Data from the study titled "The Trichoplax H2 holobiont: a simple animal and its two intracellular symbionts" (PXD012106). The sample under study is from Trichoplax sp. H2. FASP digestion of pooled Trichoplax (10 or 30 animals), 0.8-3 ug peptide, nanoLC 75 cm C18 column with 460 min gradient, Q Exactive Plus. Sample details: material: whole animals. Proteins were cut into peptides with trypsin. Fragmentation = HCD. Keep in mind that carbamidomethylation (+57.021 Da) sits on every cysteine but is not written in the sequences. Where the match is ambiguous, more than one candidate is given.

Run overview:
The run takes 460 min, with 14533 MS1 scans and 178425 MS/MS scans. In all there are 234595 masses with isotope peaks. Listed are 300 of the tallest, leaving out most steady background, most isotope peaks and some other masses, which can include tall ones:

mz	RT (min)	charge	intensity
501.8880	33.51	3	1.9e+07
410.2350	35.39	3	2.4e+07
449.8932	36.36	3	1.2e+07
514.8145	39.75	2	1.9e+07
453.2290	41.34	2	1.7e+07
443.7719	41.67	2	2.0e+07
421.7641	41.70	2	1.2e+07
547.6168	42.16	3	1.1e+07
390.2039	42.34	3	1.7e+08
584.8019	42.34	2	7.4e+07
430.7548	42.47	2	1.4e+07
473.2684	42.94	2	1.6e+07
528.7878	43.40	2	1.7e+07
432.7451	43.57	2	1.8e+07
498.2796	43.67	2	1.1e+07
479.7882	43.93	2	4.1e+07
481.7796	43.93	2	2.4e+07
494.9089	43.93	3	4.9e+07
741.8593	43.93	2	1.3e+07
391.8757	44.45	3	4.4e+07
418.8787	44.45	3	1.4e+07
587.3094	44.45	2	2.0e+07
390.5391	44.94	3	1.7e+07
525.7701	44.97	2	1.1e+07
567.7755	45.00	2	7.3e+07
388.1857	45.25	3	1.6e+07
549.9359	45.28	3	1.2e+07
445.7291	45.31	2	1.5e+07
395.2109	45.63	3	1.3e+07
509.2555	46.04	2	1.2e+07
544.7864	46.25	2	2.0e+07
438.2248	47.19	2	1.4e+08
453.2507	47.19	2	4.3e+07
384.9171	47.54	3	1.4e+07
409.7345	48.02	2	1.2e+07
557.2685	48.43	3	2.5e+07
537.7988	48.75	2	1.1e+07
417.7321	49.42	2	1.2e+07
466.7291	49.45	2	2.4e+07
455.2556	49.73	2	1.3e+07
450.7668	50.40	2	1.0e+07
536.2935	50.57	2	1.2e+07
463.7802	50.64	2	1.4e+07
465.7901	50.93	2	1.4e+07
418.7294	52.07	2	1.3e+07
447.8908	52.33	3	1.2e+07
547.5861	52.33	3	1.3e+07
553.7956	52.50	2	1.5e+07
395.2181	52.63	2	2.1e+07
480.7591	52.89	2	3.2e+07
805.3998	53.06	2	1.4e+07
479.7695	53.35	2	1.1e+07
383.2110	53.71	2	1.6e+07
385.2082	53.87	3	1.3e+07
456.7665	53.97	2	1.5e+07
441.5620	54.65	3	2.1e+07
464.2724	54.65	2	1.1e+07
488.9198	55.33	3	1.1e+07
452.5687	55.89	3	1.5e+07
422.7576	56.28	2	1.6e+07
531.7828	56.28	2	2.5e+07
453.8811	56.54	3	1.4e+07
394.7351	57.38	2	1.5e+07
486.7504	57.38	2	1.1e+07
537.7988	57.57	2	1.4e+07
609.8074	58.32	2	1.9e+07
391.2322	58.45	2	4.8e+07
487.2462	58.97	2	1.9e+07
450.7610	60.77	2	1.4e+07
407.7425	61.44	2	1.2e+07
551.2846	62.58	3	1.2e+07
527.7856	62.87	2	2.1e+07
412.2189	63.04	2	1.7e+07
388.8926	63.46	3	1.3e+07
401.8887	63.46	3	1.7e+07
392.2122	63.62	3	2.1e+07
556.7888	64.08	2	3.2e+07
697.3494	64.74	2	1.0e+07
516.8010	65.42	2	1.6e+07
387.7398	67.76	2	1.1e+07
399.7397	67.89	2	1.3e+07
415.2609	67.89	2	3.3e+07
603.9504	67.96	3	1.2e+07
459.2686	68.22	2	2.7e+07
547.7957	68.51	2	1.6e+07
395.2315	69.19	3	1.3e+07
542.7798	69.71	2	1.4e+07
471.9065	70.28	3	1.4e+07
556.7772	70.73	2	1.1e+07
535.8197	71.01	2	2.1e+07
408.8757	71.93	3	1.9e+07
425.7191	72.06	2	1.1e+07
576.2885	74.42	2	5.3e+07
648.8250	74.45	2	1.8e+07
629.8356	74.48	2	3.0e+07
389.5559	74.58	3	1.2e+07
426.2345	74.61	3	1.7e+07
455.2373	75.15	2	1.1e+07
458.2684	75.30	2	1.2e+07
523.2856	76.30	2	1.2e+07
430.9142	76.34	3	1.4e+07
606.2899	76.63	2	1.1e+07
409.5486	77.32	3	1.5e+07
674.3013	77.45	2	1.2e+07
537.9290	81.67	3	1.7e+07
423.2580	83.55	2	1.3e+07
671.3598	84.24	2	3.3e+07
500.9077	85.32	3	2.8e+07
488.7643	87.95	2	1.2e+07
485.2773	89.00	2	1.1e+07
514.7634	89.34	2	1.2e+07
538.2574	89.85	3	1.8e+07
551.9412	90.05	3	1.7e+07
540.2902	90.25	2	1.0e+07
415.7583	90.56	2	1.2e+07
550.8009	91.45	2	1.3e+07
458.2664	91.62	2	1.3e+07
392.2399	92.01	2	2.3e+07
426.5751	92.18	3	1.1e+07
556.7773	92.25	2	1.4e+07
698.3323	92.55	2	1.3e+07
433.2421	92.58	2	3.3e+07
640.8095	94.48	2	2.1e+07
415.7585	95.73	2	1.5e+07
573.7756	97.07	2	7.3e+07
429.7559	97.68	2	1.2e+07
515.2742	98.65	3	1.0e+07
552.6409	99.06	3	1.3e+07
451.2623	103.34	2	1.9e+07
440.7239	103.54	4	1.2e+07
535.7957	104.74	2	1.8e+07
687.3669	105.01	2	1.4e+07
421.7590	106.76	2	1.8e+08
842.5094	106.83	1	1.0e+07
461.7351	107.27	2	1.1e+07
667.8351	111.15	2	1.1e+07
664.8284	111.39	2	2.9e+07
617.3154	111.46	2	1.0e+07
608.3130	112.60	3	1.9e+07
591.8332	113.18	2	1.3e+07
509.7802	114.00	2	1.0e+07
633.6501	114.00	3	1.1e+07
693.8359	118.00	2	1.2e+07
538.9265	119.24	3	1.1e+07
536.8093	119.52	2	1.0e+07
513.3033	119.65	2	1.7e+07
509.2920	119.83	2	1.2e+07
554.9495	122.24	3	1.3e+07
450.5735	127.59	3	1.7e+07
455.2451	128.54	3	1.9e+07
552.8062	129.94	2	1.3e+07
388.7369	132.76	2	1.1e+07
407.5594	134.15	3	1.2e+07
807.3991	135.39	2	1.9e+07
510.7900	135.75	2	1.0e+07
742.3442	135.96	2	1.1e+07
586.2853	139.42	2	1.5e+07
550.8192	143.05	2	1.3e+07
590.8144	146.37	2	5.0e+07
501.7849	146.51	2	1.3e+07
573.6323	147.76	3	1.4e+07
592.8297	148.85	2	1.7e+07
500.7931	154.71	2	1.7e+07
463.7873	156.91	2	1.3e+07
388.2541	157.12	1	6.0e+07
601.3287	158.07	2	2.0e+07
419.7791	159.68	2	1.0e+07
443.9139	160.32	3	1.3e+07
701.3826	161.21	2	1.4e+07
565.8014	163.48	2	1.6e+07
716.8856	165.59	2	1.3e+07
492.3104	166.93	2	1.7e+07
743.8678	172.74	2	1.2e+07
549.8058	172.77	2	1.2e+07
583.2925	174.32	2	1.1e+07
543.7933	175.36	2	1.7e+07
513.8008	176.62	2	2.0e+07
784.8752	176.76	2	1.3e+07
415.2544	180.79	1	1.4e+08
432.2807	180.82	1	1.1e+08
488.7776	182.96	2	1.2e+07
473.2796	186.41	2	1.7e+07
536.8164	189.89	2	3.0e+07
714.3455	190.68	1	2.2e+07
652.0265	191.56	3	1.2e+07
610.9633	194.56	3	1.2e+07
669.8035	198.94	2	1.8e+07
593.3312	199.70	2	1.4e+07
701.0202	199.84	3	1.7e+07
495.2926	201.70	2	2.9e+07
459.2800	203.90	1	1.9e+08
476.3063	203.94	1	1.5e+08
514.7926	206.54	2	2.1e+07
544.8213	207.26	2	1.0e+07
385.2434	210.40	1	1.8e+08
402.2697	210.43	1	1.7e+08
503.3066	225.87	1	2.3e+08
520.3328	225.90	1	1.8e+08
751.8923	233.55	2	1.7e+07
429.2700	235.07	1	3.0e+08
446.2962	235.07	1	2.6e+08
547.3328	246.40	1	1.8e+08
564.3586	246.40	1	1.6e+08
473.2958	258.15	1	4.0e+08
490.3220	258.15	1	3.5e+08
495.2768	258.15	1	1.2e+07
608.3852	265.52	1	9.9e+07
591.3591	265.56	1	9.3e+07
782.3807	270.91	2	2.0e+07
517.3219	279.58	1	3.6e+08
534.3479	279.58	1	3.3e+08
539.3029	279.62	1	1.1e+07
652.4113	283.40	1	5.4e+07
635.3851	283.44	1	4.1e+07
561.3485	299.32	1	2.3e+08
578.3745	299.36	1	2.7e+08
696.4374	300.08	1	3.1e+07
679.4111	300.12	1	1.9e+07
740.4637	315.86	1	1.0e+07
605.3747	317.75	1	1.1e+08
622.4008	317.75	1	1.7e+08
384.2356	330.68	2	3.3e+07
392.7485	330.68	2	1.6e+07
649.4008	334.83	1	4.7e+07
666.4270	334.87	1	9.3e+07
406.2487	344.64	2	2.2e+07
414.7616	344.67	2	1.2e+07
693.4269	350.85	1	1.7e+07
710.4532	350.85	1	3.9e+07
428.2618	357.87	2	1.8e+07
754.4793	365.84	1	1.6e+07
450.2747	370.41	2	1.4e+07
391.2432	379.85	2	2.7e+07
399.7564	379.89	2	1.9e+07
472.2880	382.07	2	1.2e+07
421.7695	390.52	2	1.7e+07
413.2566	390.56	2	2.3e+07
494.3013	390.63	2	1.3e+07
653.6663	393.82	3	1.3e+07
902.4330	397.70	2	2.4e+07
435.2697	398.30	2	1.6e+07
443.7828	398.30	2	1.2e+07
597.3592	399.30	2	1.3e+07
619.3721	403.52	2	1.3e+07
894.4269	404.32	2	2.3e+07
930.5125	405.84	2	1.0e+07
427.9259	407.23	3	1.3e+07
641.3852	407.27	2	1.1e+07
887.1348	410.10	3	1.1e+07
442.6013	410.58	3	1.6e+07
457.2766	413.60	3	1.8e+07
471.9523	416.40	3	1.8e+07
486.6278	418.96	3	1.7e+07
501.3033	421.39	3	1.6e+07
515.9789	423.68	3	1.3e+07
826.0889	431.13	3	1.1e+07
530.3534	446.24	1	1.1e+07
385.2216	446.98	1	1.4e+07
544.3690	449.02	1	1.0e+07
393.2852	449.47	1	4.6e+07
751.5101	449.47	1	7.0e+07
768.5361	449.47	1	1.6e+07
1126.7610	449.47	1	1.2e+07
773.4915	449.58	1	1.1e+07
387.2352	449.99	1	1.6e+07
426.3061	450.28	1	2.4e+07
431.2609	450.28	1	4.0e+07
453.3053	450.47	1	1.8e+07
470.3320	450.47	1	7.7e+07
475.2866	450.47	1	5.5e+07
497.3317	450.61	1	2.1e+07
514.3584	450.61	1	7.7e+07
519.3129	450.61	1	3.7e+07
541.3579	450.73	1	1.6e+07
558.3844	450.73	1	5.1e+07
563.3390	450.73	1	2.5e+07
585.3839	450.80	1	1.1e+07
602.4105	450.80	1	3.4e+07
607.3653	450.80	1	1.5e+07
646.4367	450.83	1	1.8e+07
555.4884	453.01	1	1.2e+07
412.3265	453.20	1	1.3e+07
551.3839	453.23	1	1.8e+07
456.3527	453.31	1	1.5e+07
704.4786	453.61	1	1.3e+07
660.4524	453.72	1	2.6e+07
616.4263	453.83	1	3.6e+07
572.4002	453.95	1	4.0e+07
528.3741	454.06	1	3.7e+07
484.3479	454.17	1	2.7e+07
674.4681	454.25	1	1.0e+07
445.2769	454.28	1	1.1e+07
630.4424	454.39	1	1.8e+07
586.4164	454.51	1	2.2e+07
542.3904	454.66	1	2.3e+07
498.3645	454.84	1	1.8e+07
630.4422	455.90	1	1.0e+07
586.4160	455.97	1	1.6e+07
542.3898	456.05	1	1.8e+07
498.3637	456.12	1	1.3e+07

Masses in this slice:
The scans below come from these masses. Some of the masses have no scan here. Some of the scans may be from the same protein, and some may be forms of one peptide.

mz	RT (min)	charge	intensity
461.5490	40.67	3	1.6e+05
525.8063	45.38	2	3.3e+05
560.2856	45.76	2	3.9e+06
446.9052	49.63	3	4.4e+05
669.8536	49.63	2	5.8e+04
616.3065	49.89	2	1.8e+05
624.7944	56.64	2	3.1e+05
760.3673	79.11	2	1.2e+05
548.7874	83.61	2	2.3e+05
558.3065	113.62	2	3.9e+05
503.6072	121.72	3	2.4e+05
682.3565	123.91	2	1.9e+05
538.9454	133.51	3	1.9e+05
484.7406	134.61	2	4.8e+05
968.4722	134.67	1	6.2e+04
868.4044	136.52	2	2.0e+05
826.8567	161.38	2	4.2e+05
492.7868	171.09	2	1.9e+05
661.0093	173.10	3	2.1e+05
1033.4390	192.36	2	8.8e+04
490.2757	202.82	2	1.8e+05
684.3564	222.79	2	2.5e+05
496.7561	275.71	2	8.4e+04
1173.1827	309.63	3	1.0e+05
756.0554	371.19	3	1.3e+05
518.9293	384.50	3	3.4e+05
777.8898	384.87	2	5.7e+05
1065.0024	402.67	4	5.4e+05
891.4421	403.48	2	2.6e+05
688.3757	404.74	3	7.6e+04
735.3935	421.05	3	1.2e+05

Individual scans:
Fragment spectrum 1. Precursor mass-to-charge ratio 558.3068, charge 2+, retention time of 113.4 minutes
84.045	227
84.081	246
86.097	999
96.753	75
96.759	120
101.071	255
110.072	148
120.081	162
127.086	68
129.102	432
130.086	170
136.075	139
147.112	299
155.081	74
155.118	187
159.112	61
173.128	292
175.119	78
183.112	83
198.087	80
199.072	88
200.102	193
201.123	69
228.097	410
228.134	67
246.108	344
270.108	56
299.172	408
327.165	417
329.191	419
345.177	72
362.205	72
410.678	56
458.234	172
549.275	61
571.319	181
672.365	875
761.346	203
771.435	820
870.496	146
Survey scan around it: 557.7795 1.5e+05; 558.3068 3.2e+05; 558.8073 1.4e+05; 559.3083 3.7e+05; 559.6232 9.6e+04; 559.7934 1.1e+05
Call: SGTVVTIEGPR - 99%
Ion assignments:
| m/z | ion |
|---|---|
| 84.045 | imm. E-H2O |
| 86.097 | imm. L/I |
| 127.086 | int. GP-CO |
| 155.081 | int. GP |
| 173.128 | int. TV-CO |
| 175.119 | y1 |
| 183.112 | int. TV-H2O |
| 201.123 | int. TV |
| 228.097 | b3-H2O |
| 246.108 | b3 |
| 327.165 | b4-H2O |
| 329.191 | y3 |
| 345.177 | b4 |
| 458.234 | y4 |
| 571.319 | y5 |
| 672.365 | y6 |
| 771.435 | y7 |
| 870.496 | y8 |

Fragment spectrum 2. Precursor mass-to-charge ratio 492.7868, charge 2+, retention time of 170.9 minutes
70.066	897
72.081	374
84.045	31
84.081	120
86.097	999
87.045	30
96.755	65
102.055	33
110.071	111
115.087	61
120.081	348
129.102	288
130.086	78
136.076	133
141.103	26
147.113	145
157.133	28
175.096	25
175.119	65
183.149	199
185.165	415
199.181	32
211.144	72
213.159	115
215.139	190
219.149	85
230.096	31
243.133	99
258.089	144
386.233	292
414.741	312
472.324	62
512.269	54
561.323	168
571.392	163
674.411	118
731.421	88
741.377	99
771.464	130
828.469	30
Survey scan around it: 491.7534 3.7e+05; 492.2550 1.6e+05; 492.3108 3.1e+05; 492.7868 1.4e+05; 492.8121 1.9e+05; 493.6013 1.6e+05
Call: GVPCVLLAR - 99%
Ion assignments:
| m/z | ion |
|---|---|
| 70.066 | imm. P |
| 72.081 | imm. V |
| 86.097 | imm. L/I |
| 129.102 | a2 |
| 175.119 | y1 |
| 185.165 | int. VL-CO |
| 213.159 | int. VL |
| 230.096 | int. PC-CO |
| 258.089 | int. PC |
| 414.741 | y7++ |
| 472.324 | y4 |
| 571.392 | y5 |
| 731.421 | y6 |
| 828.469 | y7 |

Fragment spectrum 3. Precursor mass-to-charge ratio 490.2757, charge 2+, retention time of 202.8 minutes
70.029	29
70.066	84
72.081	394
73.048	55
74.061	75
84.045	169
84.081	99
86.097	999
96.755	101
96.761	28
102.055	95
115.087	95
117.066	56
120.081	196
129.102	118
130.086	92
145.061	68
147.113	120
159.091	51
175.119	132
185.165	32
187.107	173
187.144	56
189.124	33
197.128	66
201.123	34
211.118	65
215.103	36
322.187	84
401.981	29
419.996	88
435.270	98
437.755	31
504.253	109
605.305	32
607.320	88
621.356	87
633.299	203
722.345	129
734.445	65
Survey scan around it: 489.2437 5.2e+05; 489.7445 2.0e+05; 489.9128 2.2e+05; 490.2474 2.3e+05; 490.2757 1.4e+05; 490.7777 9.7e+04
Call: SGTLDVFLK - 99%
Ion assignments:
| m/z | ion |
|---|---|
| 72.081 | imm. V |
| 74.061 | imm. T |
| 84.081 | imm. K-NH3 |
| 86.097 | imm. L/I |
| 117.066 | a2 |
| 120.081 | imm. F |
| 129.102 | y1-H2O |
| 130.086 | y1-NH3 |
| 145.061 | b2 |
| 147.113 | y1 |
| 187.107 | int. DV-CO |
| 215.103 | int. DV |
| 437.755 | y8-H2O++ |
| 621.356 | y5 |
| 734.445 | y6 |

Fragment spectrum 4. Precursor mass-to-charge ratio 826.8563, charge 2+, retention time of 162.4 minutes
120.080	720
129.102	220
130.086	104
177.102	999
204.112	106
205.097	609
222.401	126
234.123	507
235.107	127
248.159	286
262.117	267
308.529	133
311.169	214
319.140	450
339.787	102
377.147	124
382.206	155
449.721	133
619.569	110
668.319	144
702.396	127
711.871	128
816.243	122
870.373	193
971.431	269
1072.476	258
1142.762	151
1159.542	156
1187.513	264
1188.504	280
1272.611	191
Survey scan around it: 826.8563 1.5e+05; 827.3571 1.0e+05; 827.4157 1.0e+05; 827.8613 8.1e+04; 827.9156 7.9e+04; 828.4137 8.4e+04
Call: GFNFDTTSDEYQTK - 99%
Ion assignments:
| m/z | ion |
|---|---|
| 120.080 | imm. F |
| 129.102 | y1-H2O |
| 130.086 | y1-NH3 |
| 177.102 | a2 |
| 205.097 | b2 |
| 234.123 | int. FN-CO |
| 248.159 | y2 |
| 262.117 | int. FN |
| 319.140 | b3 |
| 377.147 | int. NFD |
| 668.319 | y5 |
| 870.373 | b8 |
| 971.431 | y8 |
| 1072.476 | y9 |
| 1187.513 | y10 |

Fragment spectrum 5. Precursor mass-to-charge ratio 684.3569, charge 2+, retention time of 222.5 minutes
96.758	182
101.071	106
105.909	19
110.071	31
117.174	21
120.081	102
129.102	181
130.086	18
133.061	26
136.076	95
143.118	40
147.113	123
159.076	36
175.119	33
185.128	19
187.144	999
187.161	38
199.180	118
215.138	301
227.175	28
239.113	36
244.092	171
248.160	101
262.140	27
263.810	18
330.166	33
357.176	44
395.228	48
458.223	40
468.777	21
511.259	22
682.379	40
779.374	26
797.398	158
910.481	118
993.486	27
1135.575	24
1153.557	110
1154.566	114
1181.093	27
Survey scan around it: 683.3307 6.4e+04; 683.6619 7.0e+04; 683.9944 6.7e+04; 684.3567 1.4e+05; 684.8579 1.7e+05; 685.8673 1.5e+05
Call: TLDQIDSSLFTK - 99%
Ion assignments:
| m/z | ion |
|---|---|
| 101.071 | imm. Q |
| 120.081 | imm. F |
| 129.102 | y1-H2O |
| 130.086 | y1-NH3 |
| 147.113 | y1 |
| 187.144 | a2 |
| 215.138 | b2 |
| 244.092 | int. DQ |
| 248.160 | y2 |
| 330.166 | b3 |
| 357.176 | int. LDQ |
| 395.228 | y3 |
| 458.223 | b4 |
| 511.259 | y9-NH3++ |
| 682.379 | y6 |
| 797.398 | y7 |
| 910.481 | y8 |
| 1135.575 | y10-H2O |
| 1153.557 | y10 |
| 1154.566 | y10 isotope |

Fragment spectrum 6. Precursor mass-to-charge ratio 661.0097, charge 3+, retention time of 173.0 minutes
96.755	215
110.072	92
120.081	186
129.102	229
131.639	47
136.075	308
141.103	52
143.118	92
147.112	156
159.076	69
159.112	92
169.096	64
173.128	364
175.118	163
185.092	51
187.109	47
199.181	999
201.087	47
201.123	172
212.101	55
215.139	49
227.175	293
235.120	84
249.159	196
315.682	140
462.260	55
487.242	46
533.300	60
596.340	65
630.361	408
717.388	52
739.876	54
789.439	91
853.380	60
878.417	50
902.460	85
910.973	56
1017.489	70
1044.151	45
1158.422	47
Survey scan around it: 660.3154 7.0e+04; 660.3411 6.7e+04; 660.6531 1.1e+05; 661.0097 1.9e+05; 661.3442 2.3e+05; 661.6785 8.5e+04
Call: IIFEPHNIDNASPATVSR - 99%
Ion assignments:
| m/z | ion |
|---|---|
| 110.072 | imm. H |
| 120.081 | imm. F |
| 141.103 | int. PA-CO |
| 159.076 | int. AS |
| 159.112 | int. VS-CO |
| 169.096 | int. PA |
| 173.128 | int. TV-CO |
| 175.118 | y1 |
| 185.092 | int. SP |
| 187.109 | int. VS |
| 199.181 | a2 |
| 201.123 | int. TV |
| 227.175 | b2 |
| 235.120 | int. PH |
| 315.682 | y6++ |
| 462.260 | y4 |
| 533.300 | y5 |
| 630.361 | y6 |
| 717.388 | y7 |
| 739.876 | y14++ |
| 902.460 | y9 |
| 1017.489 | y10 |

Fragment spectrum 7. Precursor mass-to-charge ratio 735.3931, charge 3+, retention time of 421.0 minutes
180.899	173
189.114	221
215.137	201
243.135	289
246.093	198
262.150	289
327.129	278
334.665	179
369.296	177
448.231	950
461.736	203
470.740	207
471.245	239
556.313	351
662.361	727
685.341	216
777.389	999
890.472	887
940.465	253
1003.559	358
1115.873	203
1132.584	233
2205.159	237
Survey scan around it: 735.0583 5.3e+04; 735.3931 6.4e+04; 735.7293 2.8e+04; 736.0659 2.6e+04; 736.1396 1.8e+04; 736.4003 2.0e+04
Call: QSQLVESSVLELIDTLWSR isolated at M+1 - 99%
Ion assignments:
| m/z | ion |
|---|---|
| 215.137 | int. TL |
| 243.135 | int. LE |
| 262.150 | y2 |
| 327.129 | b3-NH3 |
| 448.231 | y3 |
| 471.245 | int. ELID |
| 556.313 | b5 |
| 662.361 | y5 |
| 685.341 | b6 |
| 777.389 | y6 |
| 890.472 | y7 |
| 940.465 | b9-H2O |
| 1003.559 | y8 |
| 1132.584 | y9 |

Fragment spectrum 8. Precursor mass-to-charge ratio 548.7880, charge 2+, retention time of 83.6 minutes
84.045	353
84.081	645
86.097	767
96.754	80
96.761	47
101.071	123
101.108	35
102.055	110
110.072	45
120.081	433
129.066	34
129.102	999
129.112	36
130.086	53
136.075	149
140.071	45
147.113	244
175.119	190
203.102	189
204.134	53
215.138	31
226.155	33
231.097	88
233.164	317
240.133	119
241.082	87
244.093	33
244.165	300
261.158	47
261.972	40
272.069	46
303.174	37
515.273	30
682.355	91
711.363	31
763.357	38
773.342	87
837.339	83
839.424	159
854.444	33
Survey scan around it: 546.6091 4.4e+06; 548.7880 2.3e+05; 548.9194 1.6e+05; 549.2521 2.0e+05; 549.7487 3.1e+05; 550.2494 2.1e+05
Call: KEFGVEYPK - 90%
Ion assignments:
| m/z | ion |
|---|---|
| 84.045 | imm. E-H2O |
| 84.081 | imm. K-NH3 |
| 101.108 | a1 |
| 102.055 | imm. E |
| 120.081 | imm. F |
| 129.102 | y1-H2O |
| 130.086 | y1-NH3 |
| 136.075 | imm. Y |
| 147.113 | y1 |
| 226.155 | y2-H2O |
| 240.133 | b2-H2O |
| 244.165 | y2 |
| 839.424 | y7 |

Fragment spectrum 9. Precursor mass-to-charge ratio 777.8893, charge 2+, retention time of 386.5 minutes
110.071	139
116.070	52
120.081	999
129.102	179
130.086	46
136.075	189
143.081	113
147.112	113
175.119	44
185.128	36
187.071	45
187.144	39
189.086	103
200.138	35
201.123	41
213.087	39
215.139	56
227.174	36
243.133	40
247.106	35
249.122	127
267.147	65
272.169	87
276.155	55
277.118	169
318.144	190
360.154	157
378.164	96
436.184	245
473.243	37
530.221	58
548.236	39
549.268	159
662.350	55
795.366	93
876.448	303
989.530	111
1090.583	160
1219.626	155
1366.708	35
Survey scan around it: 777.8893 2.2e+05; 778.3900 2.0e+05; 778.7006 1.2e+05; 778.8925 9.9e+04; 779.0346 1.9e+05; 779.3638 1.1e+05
Call: STFETLVDIICEK - 99%
Ion assignments:
| m/z | ion |
|---|---|
| 120.081 | imm. F |
| 129.102 | y1-H2O |
| 130.086 | y1-NH3 |
| 147.112 | y1 |
| 187.144 | int. TL-CO |
| 189.086 | b2 |
| 215.139 | int. TL |
| 227.174 | int. II |
| 249.122 | int. TF |
| 276.155 | y2 |
| 277.118 | int. FE |
| 318.144 | b3-H2O |
| 360.154 | int. TFE-H2O |
| 378.164 | int. TFE |
| 436.184 | y3 |
| 548.236 | b5-H2O |
| 549.268 | y4 |
| 662.350 | y5 |
| 876.448 | y7 |
| 989.530 | y8 |
| 1090.583 | y9 |
| 1219.626 | y10 |

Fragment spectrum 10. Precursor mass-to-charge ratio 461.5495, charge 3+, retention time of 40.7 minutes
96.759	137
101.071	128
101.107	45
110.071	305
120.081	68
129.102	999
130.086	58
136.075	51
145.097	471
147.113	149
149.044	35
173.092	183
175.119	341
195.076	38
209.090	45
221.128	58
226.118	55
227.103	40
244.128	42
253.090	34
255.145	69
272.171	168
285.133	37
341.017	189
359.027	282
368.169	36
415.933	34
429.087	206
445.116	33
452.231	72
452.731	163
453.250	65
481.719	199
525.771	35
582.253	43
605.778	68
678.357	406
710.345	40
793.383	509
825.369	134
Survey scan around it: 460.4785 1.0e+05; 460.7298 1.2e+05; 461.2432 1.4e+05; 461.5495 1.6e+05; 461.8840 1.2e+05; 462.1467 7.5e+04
Call: TATFHDKEYDR - 99%
Ion assignments:
| m/z | ion |
|---|---|
| 101.107 | imm. K |
| 110.071 | imm. H |
| 120.081 | imm. F |
| 136.075 | imm. Y |
| 145.097 | a2 |
| 173.092 | b2 |
| 175.119 | y1 |
| 481.719 | y7++ |
| 582.253 | y4 |
| 605.778 | y9++ |
| 710.345 | y5 |
| 825.369 | y6 |

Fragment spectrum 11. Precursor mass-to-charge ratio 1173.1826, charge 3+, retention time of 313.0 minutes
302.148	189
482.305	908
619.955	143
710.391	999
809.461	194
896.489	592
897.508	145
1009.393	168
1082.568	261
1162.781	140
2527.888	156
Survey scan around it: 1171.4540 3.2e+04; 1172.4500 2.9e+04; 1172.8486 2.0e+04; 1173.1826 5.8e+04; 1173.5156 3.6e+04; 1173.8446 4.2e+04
Call: SACLADSDGDGLSN[+0.9840]GEELGDPNCVWSVGGNPPIR isolated at M+1 - 45% / SACLADSDGDGLSNGEELGDPN[+0.9840]CVWSVGGNPPIR isolated at M+1 - 10%
Ion assignments, assuming the first:
| m/z | ion |
|---|---|
| 482.305 | y4 |
| 710.391 | y7 |
| 809.461 | y8 |
| 896.489 | y9 |
| 1082.568 | y10 |

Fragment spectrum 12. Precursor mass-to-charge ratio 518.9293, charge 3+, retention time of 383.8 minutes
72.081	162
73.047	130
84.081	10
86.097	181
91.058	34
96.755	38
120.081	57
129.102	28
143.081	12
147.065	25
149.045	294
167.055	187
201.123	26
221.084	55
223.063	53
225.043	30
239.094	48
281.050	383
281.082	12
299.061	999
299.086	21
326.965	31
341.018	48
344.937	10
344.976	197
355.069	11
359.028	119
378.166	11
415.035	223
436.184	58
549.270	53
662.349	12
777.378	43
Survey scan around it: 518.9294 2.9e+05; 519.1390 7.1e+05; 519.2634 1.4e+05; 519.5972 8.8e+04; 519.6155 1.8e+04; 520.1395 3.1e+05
The same neutral mass as scan 9, in a different charge state, but 3 min earlier. Recurring here: scan 9's y3, y4 and y5.
Call: STFETLVDIICEK - 90%
Ion assignments:
| m/z | ion |
|---|---|
| 72.081 | imm. V |
| 84.081 | imm. K-NH3 |
| 86.097 | imm. L/I |
| 120.081 | imm. F |
| 129.102 | y1-H2O |
| 436.184 | y3 |
| 549.270 | y4 |
| 662.349 | y5 |
| 777.378 | y6 |

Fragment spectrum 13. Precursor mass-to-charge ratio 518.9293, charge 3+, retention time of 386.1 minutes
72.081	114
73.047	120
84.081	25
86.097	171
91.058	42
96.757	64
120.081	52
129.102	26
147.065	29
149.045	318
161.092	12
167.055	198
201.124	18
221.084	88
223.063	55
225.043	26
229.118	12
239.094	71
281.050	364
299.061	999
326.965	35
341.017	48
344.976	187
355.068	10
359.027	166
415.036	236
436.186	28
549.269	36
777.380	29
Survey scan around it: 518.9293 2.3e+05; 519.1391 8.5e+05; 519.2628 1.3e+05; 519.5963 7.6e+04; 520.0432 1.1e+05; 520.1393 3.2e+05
Same precursor as scan 12, but 2 min later. The peaks in common include scan 12's y3, y4 and y6.
Call: STFETLVDIICEK - 90%
Ion assignments:
| m/z | ion |
|---|---|
| 72.081 | imm. V |
| 84.081 | imm. K-NH3 |
| 86.097 | imm. L/I |
| 120.081 | imm. F |
| 129.102 | y1-H2O |
| 161.092 | a2 |
| 436.186 | y3 |
| 549.269 | y4 |
| 777.380 | y6 |

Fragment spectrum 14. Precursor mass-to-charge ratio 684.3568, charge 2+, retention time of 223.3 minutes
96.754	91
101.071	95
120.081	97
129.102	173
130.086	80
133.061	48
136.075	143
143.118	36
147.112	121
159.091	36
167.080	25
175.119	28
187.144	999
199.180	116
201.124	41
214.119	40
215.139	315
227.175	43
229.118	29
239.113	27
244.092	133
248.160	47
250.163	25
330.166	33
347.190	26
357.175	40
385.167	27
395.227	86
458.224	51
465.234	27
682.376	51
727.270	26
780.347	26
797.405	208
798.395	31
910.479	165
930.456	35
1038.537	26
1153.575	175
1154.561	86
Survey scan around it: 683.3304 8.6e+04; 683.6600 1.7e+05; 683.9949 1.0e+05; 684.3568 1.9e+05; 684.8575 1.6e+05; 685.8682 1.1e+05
The same precursor as scan 5. Shared peaks include that scan's b4, y1, y2, y3, y6, y7, y8 and y10.
Call: TLDQIDSSLFTK - 99%
Ion assignments:
| m/z | ion |
|---|---|
| 101.071 | imm. Q |
| 120.081 | imm. F |
| 129.102 | y1-H2O |
| 130.086 | y1-NH3 |
| 147.112 | y1 |
| 187.144 | a2 |
| 201.124 | int. SL |
| 215.139 | b2 |
| 229.118 | int. LD |
| 244.092 | int. DQ |
| 248.160 | y2 |
| 330.166 | b3 |
| 357.175 | int. LDQ |
| 395.227 | y3 |
| 458.224 | b4 |
| 682.376 | y6 |
| 797.405 | y7 |
| 910.479 | y8 |
| 1038.537 | y9 |
| 1153.575 | y10 |

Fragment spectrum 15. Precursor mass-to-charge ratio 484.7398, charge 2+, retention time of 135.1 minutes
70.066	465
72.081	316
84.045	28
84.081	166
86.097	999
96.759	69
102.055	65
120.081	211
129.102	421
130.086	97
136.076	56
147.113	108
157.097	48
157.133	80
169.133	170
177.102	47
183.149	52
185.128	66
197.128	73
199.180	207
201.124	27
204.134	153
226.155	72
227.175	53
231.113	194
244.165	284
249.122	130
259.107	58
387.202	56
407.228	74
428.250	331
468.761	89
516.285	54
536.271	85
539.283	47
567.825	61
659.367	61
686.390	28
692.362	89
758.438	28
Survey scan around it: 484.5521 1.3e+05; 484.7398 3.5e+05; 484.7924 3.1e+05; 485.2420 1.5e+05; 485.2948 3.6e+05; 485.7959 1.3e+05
Call: EFGVEYPK - 95%
Ion assignments:
| m/z | ion |
|---|---|
| 70.066 | imm. P |
| 72.081 | imm. V |
| 84.045 | imm. E-H2O |
| 84.081 | imm. K-NH3 |
| 102.055 | a1 |
| 120.081 | imm. F |
| 129.102 | y1-H2O |
| 130.086 | y1-NH3 |
| 136.076 | imm. Y |
| 147.113 | y1 |
| 226.155 | y2-H2O |
| 244.165 | y2 |
| 249.122 | a2 |
| 259.107 | b2-H2O |
| 407.228 | y3 |
| 536.271 | y4 |
| 692.362 | y6 |

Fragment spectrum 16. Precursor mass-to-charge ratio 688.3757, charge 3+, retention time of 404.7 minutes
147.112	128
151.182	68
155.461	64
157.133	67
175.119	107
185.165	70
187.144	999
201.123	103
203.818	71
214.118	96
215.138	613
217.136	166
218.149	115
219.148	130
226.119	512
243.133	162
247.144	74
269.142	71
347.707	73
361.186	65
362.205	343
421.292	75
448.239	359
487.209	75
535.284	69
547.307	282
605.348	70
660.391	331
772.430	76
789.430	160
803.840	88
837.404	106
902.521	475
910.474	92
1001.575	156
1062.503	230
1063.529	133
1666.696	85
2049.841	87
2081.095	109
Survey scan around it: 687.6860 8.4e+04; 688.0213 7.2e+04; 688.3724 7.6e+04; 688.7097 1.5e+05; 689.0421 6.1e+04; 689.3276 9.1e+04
Call: TLFVNFDPQVLELVTEAK - 99%
Ion assignments:
| m/z | ion |
|---|---|
| 147.112 | y1 |
| 187.144 | a2 |
| 201.123 | y2-NH3 |
| 214.118 | int. VN |
| 215.138 | b2 |
| 218.149 | y2 |
| 219.148 | int. FV-CO |
| 226.119 | int. PQ |
| 243.133 | int. LE |
| 247.144 | int. FV |
| 361.186 | int. FVN |
| 362.205 | b3 |
| 448.239 | y4 |
| 547.307 | y5 |
| 660.391 | y6 |
| 789.430 | y7 |
| 837.404 | b7 |
| 902.521 | y8 |
| 1001.575 | y9 |

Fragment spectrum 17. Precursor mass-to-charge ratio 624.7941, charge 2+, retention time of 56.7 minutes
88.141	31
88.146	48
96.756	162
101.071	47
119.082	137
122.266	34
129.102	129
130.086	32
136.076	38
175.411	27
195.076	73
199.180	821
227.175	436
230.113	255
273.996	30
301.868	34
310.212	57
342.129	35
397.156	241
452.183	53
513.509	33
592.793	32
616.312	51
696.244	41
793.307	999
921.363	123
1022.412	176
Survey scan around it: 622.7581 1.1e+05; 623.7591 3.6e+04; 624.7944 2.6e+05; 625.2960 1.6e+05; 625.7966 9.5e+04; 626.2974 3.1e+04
Call: IITQPSCNCR - 90%
Ion assignments:
| m/z | ion |
|---|---|
| 101.071 | imm. Q |
| 199.180 | a2 |
| 227.175 | b2 |
| 230.113 | int. TQ |
| 310.212 | b3-H2O |
| 397.156 | y6++ |
| 452.183 | y7-H2O++ |
| 793.307 | y6 |
| 921.363 | y7 |
| 1022.412 | y8 |

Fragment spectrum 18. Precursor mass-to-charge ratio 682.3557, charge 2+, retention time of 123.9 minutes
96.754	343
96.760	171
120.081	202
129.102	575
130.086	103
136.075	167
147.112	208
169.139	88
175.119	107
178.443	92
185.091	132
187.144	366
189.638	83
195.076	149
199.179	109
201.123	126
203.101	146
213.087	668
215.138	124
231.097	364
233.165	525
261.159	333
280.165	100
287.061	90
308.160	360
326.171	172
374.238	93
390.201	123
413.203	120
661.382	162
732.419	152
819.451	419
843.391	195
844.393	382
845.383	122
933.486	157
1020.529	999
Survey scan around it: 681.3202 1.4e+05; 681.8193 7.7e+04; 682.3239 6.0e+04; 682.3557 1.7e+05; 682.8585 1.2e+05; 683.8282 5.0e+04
Call: ETISNSASSLNLK - 99%
Ion assignments:
| m/z | ion |
|---|---|
| 129.102 | y1-H2O |
| 130.086 | y1-NH3 |
| 147.112 | y1 |
| 187.144 | int. TI-CO |
| 201.123 | int. IS |
| 203.101 | a2 |
| 213.087 | b2-H2O |
| 215.138 | int. TI |
| 231.097 | b2 |
| 326.171 | b3-H2O |
| 374.238 | y3 |
| 413.203 | b4-H2O |
| 661.382 | y6 |
| 732.419 | y7 |
| 819.451 | y8 |
| 933.486 | y9 |
| 1020.529 | y10 |

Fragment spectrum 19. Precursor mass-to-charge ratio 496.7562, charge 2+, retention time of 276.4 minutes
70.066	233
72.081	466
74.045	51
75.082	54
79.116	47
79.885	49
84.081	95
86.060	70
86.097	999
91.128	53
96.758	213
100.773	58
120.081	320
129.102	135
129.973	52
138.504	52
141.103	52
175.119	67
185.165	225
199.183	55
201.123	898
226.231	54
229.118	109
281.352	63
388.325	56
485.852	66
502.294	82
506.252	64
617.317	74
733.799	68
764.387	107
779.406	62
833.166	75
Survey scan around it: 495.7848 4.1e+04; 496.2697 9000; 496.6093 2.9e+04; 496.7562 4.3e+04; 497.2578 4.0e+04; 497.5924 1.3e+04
Call: DIFDDLVR - 95%
Ion assignments:
| m/z | ion |
|---|---|
| 72.081 | imm. V |
| 86.097 | imm. L/I |
| 120.081 | imm. F |
| 175.119 | y1 |
| 201.123 | a2 |
| 229.118 | b2 |
| 502.294 | y4 |
| 617.317 | y5 |
| 764.387 | y6 |

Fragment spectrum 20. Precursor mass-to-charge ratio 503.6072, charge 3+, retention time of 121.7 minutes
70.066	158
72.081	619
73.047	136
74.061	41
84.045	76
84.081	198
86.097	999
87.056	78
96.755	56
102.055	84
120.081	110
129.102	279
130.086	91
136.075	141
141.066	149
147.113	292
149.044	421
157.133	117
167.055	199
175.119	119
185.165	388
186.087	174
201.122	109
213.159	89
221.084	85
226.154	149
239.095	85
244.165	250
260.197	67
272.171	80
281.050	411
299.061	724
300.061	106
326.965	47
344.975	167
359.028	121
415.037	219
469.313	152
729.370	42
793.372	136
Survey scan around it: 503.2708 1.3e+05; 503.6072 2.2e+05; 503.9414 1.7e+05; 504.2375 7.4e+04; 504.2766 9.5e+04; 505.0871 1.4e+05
Call: GGAALDLNNVDPKPK - 90%
Ion assignments:
| m/z | ion |
|---|---|
| 70.066 | imm. P |
| 72.081 | imm. V |
| 74.061 | y1++ |
| 84.081 | imm. K-NH3 |
| 86.097 | imm. L/I |
| 87.056 | a2 |
| 129.102 | y1-H2O |
| 130.086 | y1-NH3 |
| 147.113 | y1 |
| 186.087 | b3 |
| 226.154 | y2-H2O |
| 244.165 | y2 |
| 469.313 | y4 |

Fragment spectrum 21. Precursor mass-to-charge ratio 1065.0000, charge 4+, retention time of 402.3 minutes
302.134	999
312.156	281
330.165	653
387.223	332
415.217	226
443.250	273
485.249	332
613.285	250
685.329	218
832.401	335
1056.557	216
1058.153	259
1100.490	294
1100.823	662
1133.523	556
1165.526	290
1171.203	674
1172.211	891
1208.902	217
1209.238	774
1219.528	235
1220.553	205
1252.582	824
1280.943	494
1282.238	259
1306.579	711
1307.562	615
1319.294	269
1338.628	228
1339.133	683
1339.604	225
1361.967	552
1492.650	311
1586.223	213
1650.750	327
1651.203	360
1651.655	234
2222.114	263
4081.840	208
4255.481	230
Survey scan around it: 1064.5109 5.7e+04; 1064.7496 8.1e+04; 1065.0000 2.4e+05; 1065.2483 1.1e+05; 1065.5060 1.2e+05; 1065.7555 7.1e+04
Call: ATEISELLVESYEDGDELRKEEVQSVSGSNEFAEFYR isolated at M+2 - 70% / ATEISELLVESYEDGDELRKEEVQ[+0.9840]SVSGSNEFAEFYR isolated at M+1 - 20%
Ion assignments, assuming the first:
| m/z | ion |
|---|---|
| 302.134 | b3 |
| 312.156 | int. EIS-H2O |
| 330.165 | int. EIS |
| 387.223 | a4 |
| 415.217 | b4 |
| 443.250 | int. ISEL |
| 485.249 | y3 |
| 613.285 | b6-H2O |
| 685.329 | y5 |
| 832.401 | y6 |
| 1100.490 | y28+++ |
| 1100.823 | y28+++ isotope |
| 1133.523 | y29+++ |
| 1171.203 | y30+++ |
| 1208.902 | y31+++ |
| 1209.238 | y31+++ isotope |
| 1219.528 | y10 |
| 1252.582 | y21++ |
| 1280.943 | y33+++ |
| 1306.579 | y11 |
| 1338.628 | y23++ |
| 1339.133 | y23++ isotope |
| 1492.650 | y13 |

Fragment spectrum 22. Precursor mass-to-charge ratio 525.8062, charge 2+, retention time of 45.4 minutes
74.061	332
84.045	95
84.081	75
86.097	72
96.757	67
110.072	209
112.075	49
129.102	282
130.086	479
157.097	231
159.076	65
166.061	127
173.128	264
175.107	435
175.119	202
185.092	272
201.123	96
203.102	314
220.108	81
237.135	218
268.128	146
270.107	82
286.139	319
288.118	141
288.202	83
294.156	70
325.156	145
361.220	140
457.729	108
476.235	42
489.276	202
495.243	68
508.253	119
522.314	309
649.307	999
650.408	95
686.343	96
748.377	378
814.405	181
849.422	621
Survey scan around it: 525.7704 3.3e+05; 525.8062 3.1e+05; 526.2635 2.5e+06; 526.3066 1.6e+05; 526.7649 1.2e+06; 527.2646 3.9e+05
Call: ADTLKPLHR - 98%
Ion assignments:
| m/z | ion |
|---|---|
| 74.061 | imm. T |
| 84.081 | imm. K-NH3 |
| 86.097 | imm. L/I |
| 110.072 | imm. H |
| 159.076 | a2 |
| 175.119 | y1 |
| 270.107 | b3-H2O |
| 288.118 | b3 |
| 361.220 | b7-H2O++ |
| 522.314 | y4 |
| 650.408 | y5 |

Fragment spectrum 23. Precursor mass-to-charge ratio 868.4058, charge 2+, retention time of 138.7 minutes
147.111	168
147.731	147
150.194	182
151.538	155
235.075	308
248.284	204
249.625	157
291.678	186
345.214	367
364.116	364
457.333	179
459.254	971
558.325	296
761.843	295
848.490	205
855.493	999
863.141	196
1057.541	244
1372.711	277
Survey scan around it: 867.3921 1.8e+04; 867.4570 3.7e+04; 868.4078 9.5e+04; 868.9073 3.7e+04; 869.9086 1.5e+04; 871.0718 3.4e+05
Call: M[+15.9949]SESLDSDPTVVNPTK - 99%
Ion assignments:
| m/z | ion |
|---|---|
| 147.111 | y1 |
| 235.075 | b2 |
| 345.214 | y3 |
| 364.116 | b3 |
| 459.254 | y4 |
| 558.325 | y5 |
| 855.493 | y8 |
| 1057.541 | y10 |
| 1372.711 | y13 |

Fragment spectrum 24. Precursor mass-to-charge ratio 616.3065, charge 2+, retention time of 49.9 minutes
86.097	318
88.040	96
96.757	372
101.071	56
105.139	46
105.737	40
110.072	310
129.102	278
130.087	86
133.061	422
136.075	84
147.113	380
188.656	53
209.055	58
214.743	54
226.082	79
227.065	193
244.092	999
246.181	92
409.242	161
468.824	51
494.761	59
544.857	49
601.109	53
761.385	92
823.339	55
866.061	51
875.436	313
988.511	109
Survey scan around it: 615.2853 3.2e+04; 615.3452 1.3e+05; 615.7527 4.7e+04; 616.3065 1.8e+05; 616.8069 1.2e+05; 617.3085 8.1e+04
Call: DQINSQHYVK - 99%
Ion assignments:
| m/z | ion |
|---|---|
| 86.097 | imm. L/I |
| 88.040 | a1 |
| 101.071 | imm. Q |
| 110.072 | imm. H |
| 129.102 | y1-H2O |
| 130.087 | y1-NH3 |
| 136.075 | imm. Y |
| 147.113 | y1 |
| 226.082 | b2-H2O |
| 227.065 | b2-NH3 |
| 244.092 | b2 |
| 246.181 | y2 |
| 409.242 | y3 |
| 494.761 | y8++ |
| 761.385 | y6 |
| 875.436 | y7 |
| 988.511 | y8 |

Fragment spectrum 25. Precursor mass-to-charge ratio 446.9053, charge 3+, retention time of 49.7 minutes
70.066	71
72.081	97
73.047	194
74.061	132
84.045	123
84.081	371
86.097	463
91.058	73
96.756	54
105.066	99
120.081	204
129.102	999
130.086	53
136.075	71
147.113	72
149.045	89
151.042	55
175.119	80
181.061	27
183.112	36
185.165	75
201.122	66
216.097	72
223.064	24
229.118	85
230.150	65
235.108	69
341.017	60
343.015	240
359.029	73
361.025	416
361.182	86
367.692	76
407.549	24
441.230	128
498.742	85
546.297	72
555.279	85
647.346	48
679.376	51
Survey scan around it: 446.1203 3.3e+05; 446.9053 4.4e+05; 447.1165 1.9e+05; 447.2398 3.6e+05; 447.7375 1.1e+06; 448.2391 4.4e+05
Call: TKIDFSTGKGER - 99%
Ion assignments:
| m/z | ion |
|---|---|
| 74.061 | a1 |
| 84.045 | imm. E-H2O |
| 84.081 | imm. K-NH3 |
| 86.097 | imm. L/I |
| 120.081 | imm. F |
| 175.119 | y1 |
| 230.150 | b2 |
| 361.182 | y3 |
| 367.692 | y7++ |
| 441.230 | y8++ |
| 498.742 | y9++ |
| 546.297 | y5 |
| 555.279 | y10++ |
| 647.346 | y6 |

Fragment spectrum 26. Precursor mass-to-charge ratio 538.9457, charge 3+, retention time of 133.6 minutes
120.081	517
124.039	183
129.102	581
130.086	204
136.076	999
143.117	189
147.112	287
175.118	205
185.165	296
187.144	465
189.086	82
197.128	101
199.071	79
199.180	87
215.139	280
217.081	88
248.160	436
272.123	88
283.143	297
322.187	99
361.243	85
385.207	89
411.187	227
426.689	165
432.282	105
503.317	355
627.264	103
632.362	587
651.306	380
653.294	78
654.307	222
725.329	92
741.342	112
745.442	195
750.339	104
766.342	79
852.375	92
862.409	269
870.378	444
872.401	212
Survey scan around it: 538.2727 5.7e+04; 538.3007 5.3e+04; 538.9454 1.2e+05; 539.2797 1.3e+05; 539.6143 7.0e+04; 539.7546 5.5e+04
Call: KDPPTDSEIEAAITK - 99%
Ion assignments:
| m/z | ion |
|---|---|
| 129.102 | y1-H2O |
| 130.086 | y1-NH3 |
| 147.112 | y1 |
| 248.160 | y2 |
| 272.123 | int. EAA |
| 361.243 | y3 |
| 385.207 | int. IEAA |
| 411.187 | int. DPPT |
| 426.689 | b8-H2O++ |
| 432.282 | y4 |
| 503.317 | y5 |
| 627.264 | int. PPTDSE |
| 632.362 | y6 |
| 654.307 | b6 |
| 741.342 | b7 |
| 745.442 | y7 |
| 852.375 | b8-H2O |
| 870.378 | b8 |

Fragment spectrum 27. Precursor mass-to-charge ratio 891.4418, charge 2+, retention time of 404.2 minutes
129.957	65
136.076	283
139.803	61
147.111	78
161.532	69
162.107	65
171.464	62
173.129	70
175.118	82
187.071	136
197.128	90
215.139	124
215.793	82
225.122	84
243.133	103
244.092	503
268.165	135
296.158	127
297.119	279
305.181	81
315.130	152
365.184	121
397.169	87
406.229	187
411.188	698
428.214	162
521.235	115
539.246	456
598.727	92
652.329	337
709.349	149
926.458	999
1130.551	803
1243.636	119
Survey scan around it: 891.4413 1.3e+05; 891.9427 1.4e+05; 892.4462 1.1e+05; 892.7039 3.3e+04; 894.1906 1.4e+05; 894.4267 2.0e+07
Call: [-17.0265]-QLADQLGFPFFETSAK - 99%
Ion assignments:
| m/z | ion |
|---|---|
| 147.111 | y1 |
| 187.071 | int. AD |
| 197.128 | a2 |
| 225.122 | b2 |
| 244.092 | int. DQ |
| 268.165 | a3 |
| 296.158 | b3 |
| 305.181 | y3 |
| 315.130 | int. ADQ |
| 406.229 | y4 |
| 411.188 | b4 |
| 428.214 | int. LADQ |
| 521.235 | b5-H2O |
| 539.246 | b5 |
| 652.329 | b6 |
| 709.349 | b7 |
| 926.458 | y8 |
| 1130.551 | y10 |
| 1243.636 | y11 |

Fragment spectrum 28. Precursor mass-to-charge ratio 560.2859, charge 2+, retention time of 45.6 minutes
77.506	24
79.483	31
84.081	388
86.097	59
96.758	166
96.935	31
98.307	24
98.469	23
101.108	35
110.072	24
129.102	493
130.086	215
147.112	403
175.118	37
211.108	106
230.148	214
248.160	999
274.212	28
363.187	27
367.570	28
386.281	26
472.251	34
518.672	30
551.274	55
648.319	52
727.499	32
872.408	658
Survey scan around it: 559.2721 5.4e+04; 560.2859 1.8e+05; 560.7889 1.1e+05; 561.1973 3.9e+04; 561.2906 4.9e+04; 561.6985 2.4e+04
Call: [+42.0106]-SVSRPSTDTK - 99%
Ion assignments:
| m/z | ion |
|---|---|
| 84.081 | imm. K-NH3 |
| 101.108 | imm. K |
| 129.102 | y1-H2O |
| 130.086 | y1-NH3 |
| 147.112 | y1 |
| 211.108 | b2-H2O |
| 230.148 | y2-H2O |
| 248.160 | y2 |
| 363.187 | y3 |
| 472.251 | b4 |
| 648.319 | y6 |
| 872.408 | b8 |

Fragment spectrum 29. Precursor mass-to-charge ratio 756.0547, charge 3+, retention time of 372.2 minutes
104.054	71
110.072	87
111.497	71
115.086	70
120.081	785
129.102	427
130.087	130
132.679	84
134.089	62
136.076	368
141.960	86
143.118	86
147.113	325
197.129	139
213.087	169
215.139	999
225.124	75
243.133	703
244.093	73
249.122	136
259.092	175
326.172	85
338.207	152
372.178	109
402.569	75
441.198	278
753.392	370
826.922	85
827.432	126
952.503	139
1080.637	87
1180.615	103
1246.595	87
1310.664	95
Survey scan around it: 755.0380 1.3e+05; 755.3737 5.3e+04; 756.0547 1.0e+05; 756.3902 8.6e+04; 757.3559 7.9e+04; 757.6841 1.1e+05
Call: ELLEEFPDIDISSQKDFIK - 90%
Ion assignments:
| m/z | ion |
|---|---|
| 120.081 | imm. F |
| 129.102 | y1-H2O |
| 130.087 | y1-NH3 |
| 147.113 | y1 |
| 213.087 | int. PD |
| 215.139 | a2 |
| 225.124 | b2-H2O |
| 243.133 | b2 |
| 259.092 | int. EE |
| 326.172 | int. PDI |
| 338.207 | b3-H2O |
| 441.198 | int. PDID |
| 753.392 | y13++ |
| 826.922 | y14++ |
| 952.503 | y8 |
| 1180.615 | y10 |

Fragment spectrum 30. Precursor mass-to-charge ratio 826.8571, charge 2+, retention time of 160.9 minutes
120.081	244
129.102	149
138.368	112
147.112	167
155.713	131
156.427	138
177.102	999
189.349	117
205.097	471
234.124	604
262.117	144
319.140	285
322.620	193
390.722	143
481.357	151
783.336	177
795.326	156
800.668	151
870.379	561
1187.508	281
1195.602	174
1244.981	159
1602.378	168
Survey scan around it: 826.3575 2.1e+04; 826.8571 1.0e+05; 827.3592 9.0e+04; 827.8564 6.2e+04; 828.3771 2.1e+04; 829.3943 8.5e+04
The same precursor as scan 4, but 2 min earlier. Recurring here: scan 4's b2, b3, b8 and y10.
Call: GFNFDTTSDEYQTK - 90%
Ion assignments:
| m/z | ion |
|---|---|
| 120.081 | imm. F |
| 129.102 | y1-H2O |
| 147.112 | y1 |
| 177.102 | a2 |
| 205.097 | b2 |
| 234.124 | int. FN-CO |
| 262.117 | int. FN |
| 319.140 | b3 |
| 783.336 | b7 |
| 870.379 | b8 |
| 1187.508 | y10 |

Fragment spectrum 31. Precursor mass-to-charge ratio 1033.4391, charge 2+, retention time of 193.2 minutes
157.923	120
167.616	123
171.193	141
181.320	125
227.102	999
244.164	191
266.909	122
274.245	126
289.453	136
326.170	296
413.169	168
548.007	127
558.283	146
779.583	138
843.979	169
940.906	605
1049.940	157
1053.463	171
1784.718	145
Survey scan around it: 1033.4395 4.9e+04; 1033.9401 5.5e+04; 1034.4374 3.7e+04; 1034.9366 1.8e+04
Call: DAPEVTGDEVDDSDFETPK - 60%
Ion assignments:
| m/z | ion |
|---|---|
| 244.164 | y2 |
| 413.169 | b4 |

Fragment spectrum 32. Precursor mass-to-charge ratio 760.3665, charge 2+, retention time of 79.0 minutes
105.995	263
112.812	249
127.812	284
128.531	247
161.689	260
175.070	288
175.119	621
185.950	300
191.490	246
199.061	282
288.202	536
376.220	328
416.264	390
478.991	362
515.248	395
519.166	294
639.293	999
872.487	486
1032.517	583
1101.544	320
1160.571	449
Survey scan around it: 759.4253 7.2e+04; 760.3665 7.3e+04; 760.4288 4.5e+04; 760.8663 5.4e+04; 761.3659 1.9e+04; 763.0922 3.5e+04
Call: SSGQQCLSQQLQR - 99%
Ion assignments:
| m/z | ion |
|---|---|
| 175.070 | b2 |
| 175.119 | y1 |
| 416.264 | y3 |
| 872.487 | y7 |
| 1032.517 | y8 |
| 1160.571 | y9 |

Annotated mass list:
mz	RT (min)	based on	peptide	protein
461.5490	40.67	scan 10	TATFHDKEYDR	AAA+ ATPase domain-containing protein (B3RYB9)
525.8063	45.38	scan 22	ADTLKPLHR	DEK-C domain-containing protein (B3S228)
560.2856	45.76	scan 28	[+42.0106]-SVSRPSTDTK	Ras-related protein Rab-3 (B3S4Y9)
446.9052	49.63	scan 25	TKIDFSTGKGER	DEK-C domain-containing protein (B3S228)
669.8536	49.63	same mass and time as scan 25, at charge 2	TKIDFSTGKGER	DEK-C domain-containing protein (B3S228)
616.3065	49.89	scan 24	DQINSQHYVK	Matrin-type domain-containing protein (B3RXQ8)
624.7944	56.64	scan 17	IITQPSCNCR	Death domain-containing protein (B3RQP1)
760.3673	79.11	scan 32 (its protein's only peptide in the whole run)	SSGQQCLSQQLQR	Centromere/kinetochore protein zw10 homolog (B3RKI1) (rests on one peptide)
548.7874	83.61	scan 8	KEFGVEYPK	Glutathione S-transferase 3, mitochondrial (B3RX45)
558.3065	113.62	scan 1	SGTVVTIEGPR	S-methyl-5'-thioadenosine phosphorylase (B3S3S2)
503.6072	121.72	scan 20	GGAALDLNNVDPKPK	AAA+ ATPase domain-containing protein (B3RYB9)
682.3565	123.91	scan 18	ETISNSASSLNLK	S-methyl-5'-thioadenosine phosphorylase (B3S3S2)
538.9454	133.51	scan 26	KDPPTDSEIEAAITK	DEK-C domain-containing protein (B3S228)
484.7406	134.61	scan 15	EFGVEYPK	Glutathione S-transferase 3, mitochondrial (B3RX45)
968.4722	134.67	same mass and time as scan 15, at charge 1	EFGVEYPK	Glutathione S-transferase 3, mitochondrial (B3RX45)
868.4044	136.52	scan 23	M[+15.9949]SESLDSDPTVVNPTK	Ras-related protein Rab-3 (B3S4Y9)
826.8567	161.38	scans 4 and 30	GFNFDTTSDEYQTK	DEK-C domain-containing protein (B3S228)
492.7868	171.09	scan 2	GVPCVLLAR	S-methyl-5'-thioadenosine phosphorylase (B3S3S2)
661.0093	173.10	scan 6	IIFEPHNIDNASPATVSR	AAA+ ATPase domain-containing protein (B3RYB9)
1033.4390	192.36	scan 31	DAPEVTGDEVDDSDFETPK (uncertain)	AAA+ ATPase domain-containing protein (B3RYB9), if the peptide is right
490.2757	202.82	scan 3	SGTLDVFLK	Death domain-containing protein (B3RQP1)
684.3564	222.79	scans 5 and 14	TLDQIDSSLFTK	Matrin-type domain-containing protein (B3RXQ8)
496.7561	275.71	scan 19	DIFDDLVR	AAA+ ATPase domain-containing protein (B3RYB9)
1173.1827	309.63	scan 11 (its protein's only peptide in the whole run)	SACLADSDGDGLSN[+0.9840]GEELGDPNCVWSVGGNPPIR isolated at M+1 (only a guess)	Temptin Cys/Cys disulfide domain-containing protein (B3RWW4), if the peptide is right (rests on one peptide)
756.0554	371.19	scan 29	ELLEEFPDIDISSQKDFIK	DEK-C domain-containing protein (B3S228)
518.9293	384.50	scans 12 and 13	STFETLVDIICEK	Ras-related protein Rab-3 (B3S4Y9)
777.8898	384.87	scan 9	STFETLVDIICEK	Ras-related protein Rab-3 (B3S4Y9)
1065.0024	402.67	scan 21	ATEISELLVESYEDGDELRKEEVQSVSGSNEFAEFYR isolated at M+2 (uncertain)	Matrin-type domain-containing protein (B3RXQ8)
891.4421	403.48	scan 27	[-17.0265]-QLADQLGFPFFETSAK	Ras-related protein Rab-3 (B3S4Y9)
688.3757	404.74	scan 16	TLFVNFDPQVLELVTEAK	AAA+ ATPase domain-containing protein (B3RYB9)
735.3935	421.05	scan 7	QSQLVESSVLELIDTLWSR isolated at M+1	AAA+ ATPase domain-containing protein (B3RYB9)

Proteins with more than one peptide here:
- Scans 1, 2 and 18: 3 peptides of S-methyl-5'-thioadenosine phosphorylase (TRIADDRAFT_58826, B3S3S2, Trichoplax adhaerens). These scans cover residues 45-53, 143-155 and 159-169 of its 275 residues.
- Scans 3 and 17: 2 peptides of Death domain-containing protein (TRIADDRAFT_55061, B3RQP1, Trichoplax adhaerens). These scans cover residues 87-96 and 198-206 of its 233 residues.
- Scans 4, 22, 25, 26, 29 and 30: 5 peptides of DEK-C domain-containing protein (TRIADDRAFT_57904, B3S228, Trichoplax adhaerens). These scans cover residues 55-66, 82-90, 111-124, 231-245 and 263-281 of its 306 residues.
- Scans 5, 14, 21 and 24: 3 peptides of Matrin-type domain-containing protein (TRIADDRAFT_25606, B3RXQ8, Trichoplax adhaerens). These scans cover residues 35-44, 50-86 and 292-303 of its 503 residues.
- Scans 6, 7, 10, 16, 19 and 20: 6 peptides of AAA+ ATPase domain-containing protein (TRIADDRAFT_56504, B3RYB9, Trichoplax adhaerens). These scans cover residues 728-745, 894-912, 1686-1696, 1833-1840, 2310-2327 and 3853-3867 of its 4533 residues. Scan 31 may belong here too.
- Scans 8 and 15: 2 peptides of Glutathione S-transferase 3, mitochondrial (TRIADDRAFT_56988, B3RX45, Trichoplax adhaerens). These scans cover residues 36-44 of its 139 residues.
- Scans 9, 12, 13, 23, 27 and 28: 4 peptides of Ras-related protein Rab-3 (TRIADDRAFT_29154, B3S4Y9, Trichoplax adhaerens). These scans cover residues 2-11, 155-170 and 177-205 of its 222 residues.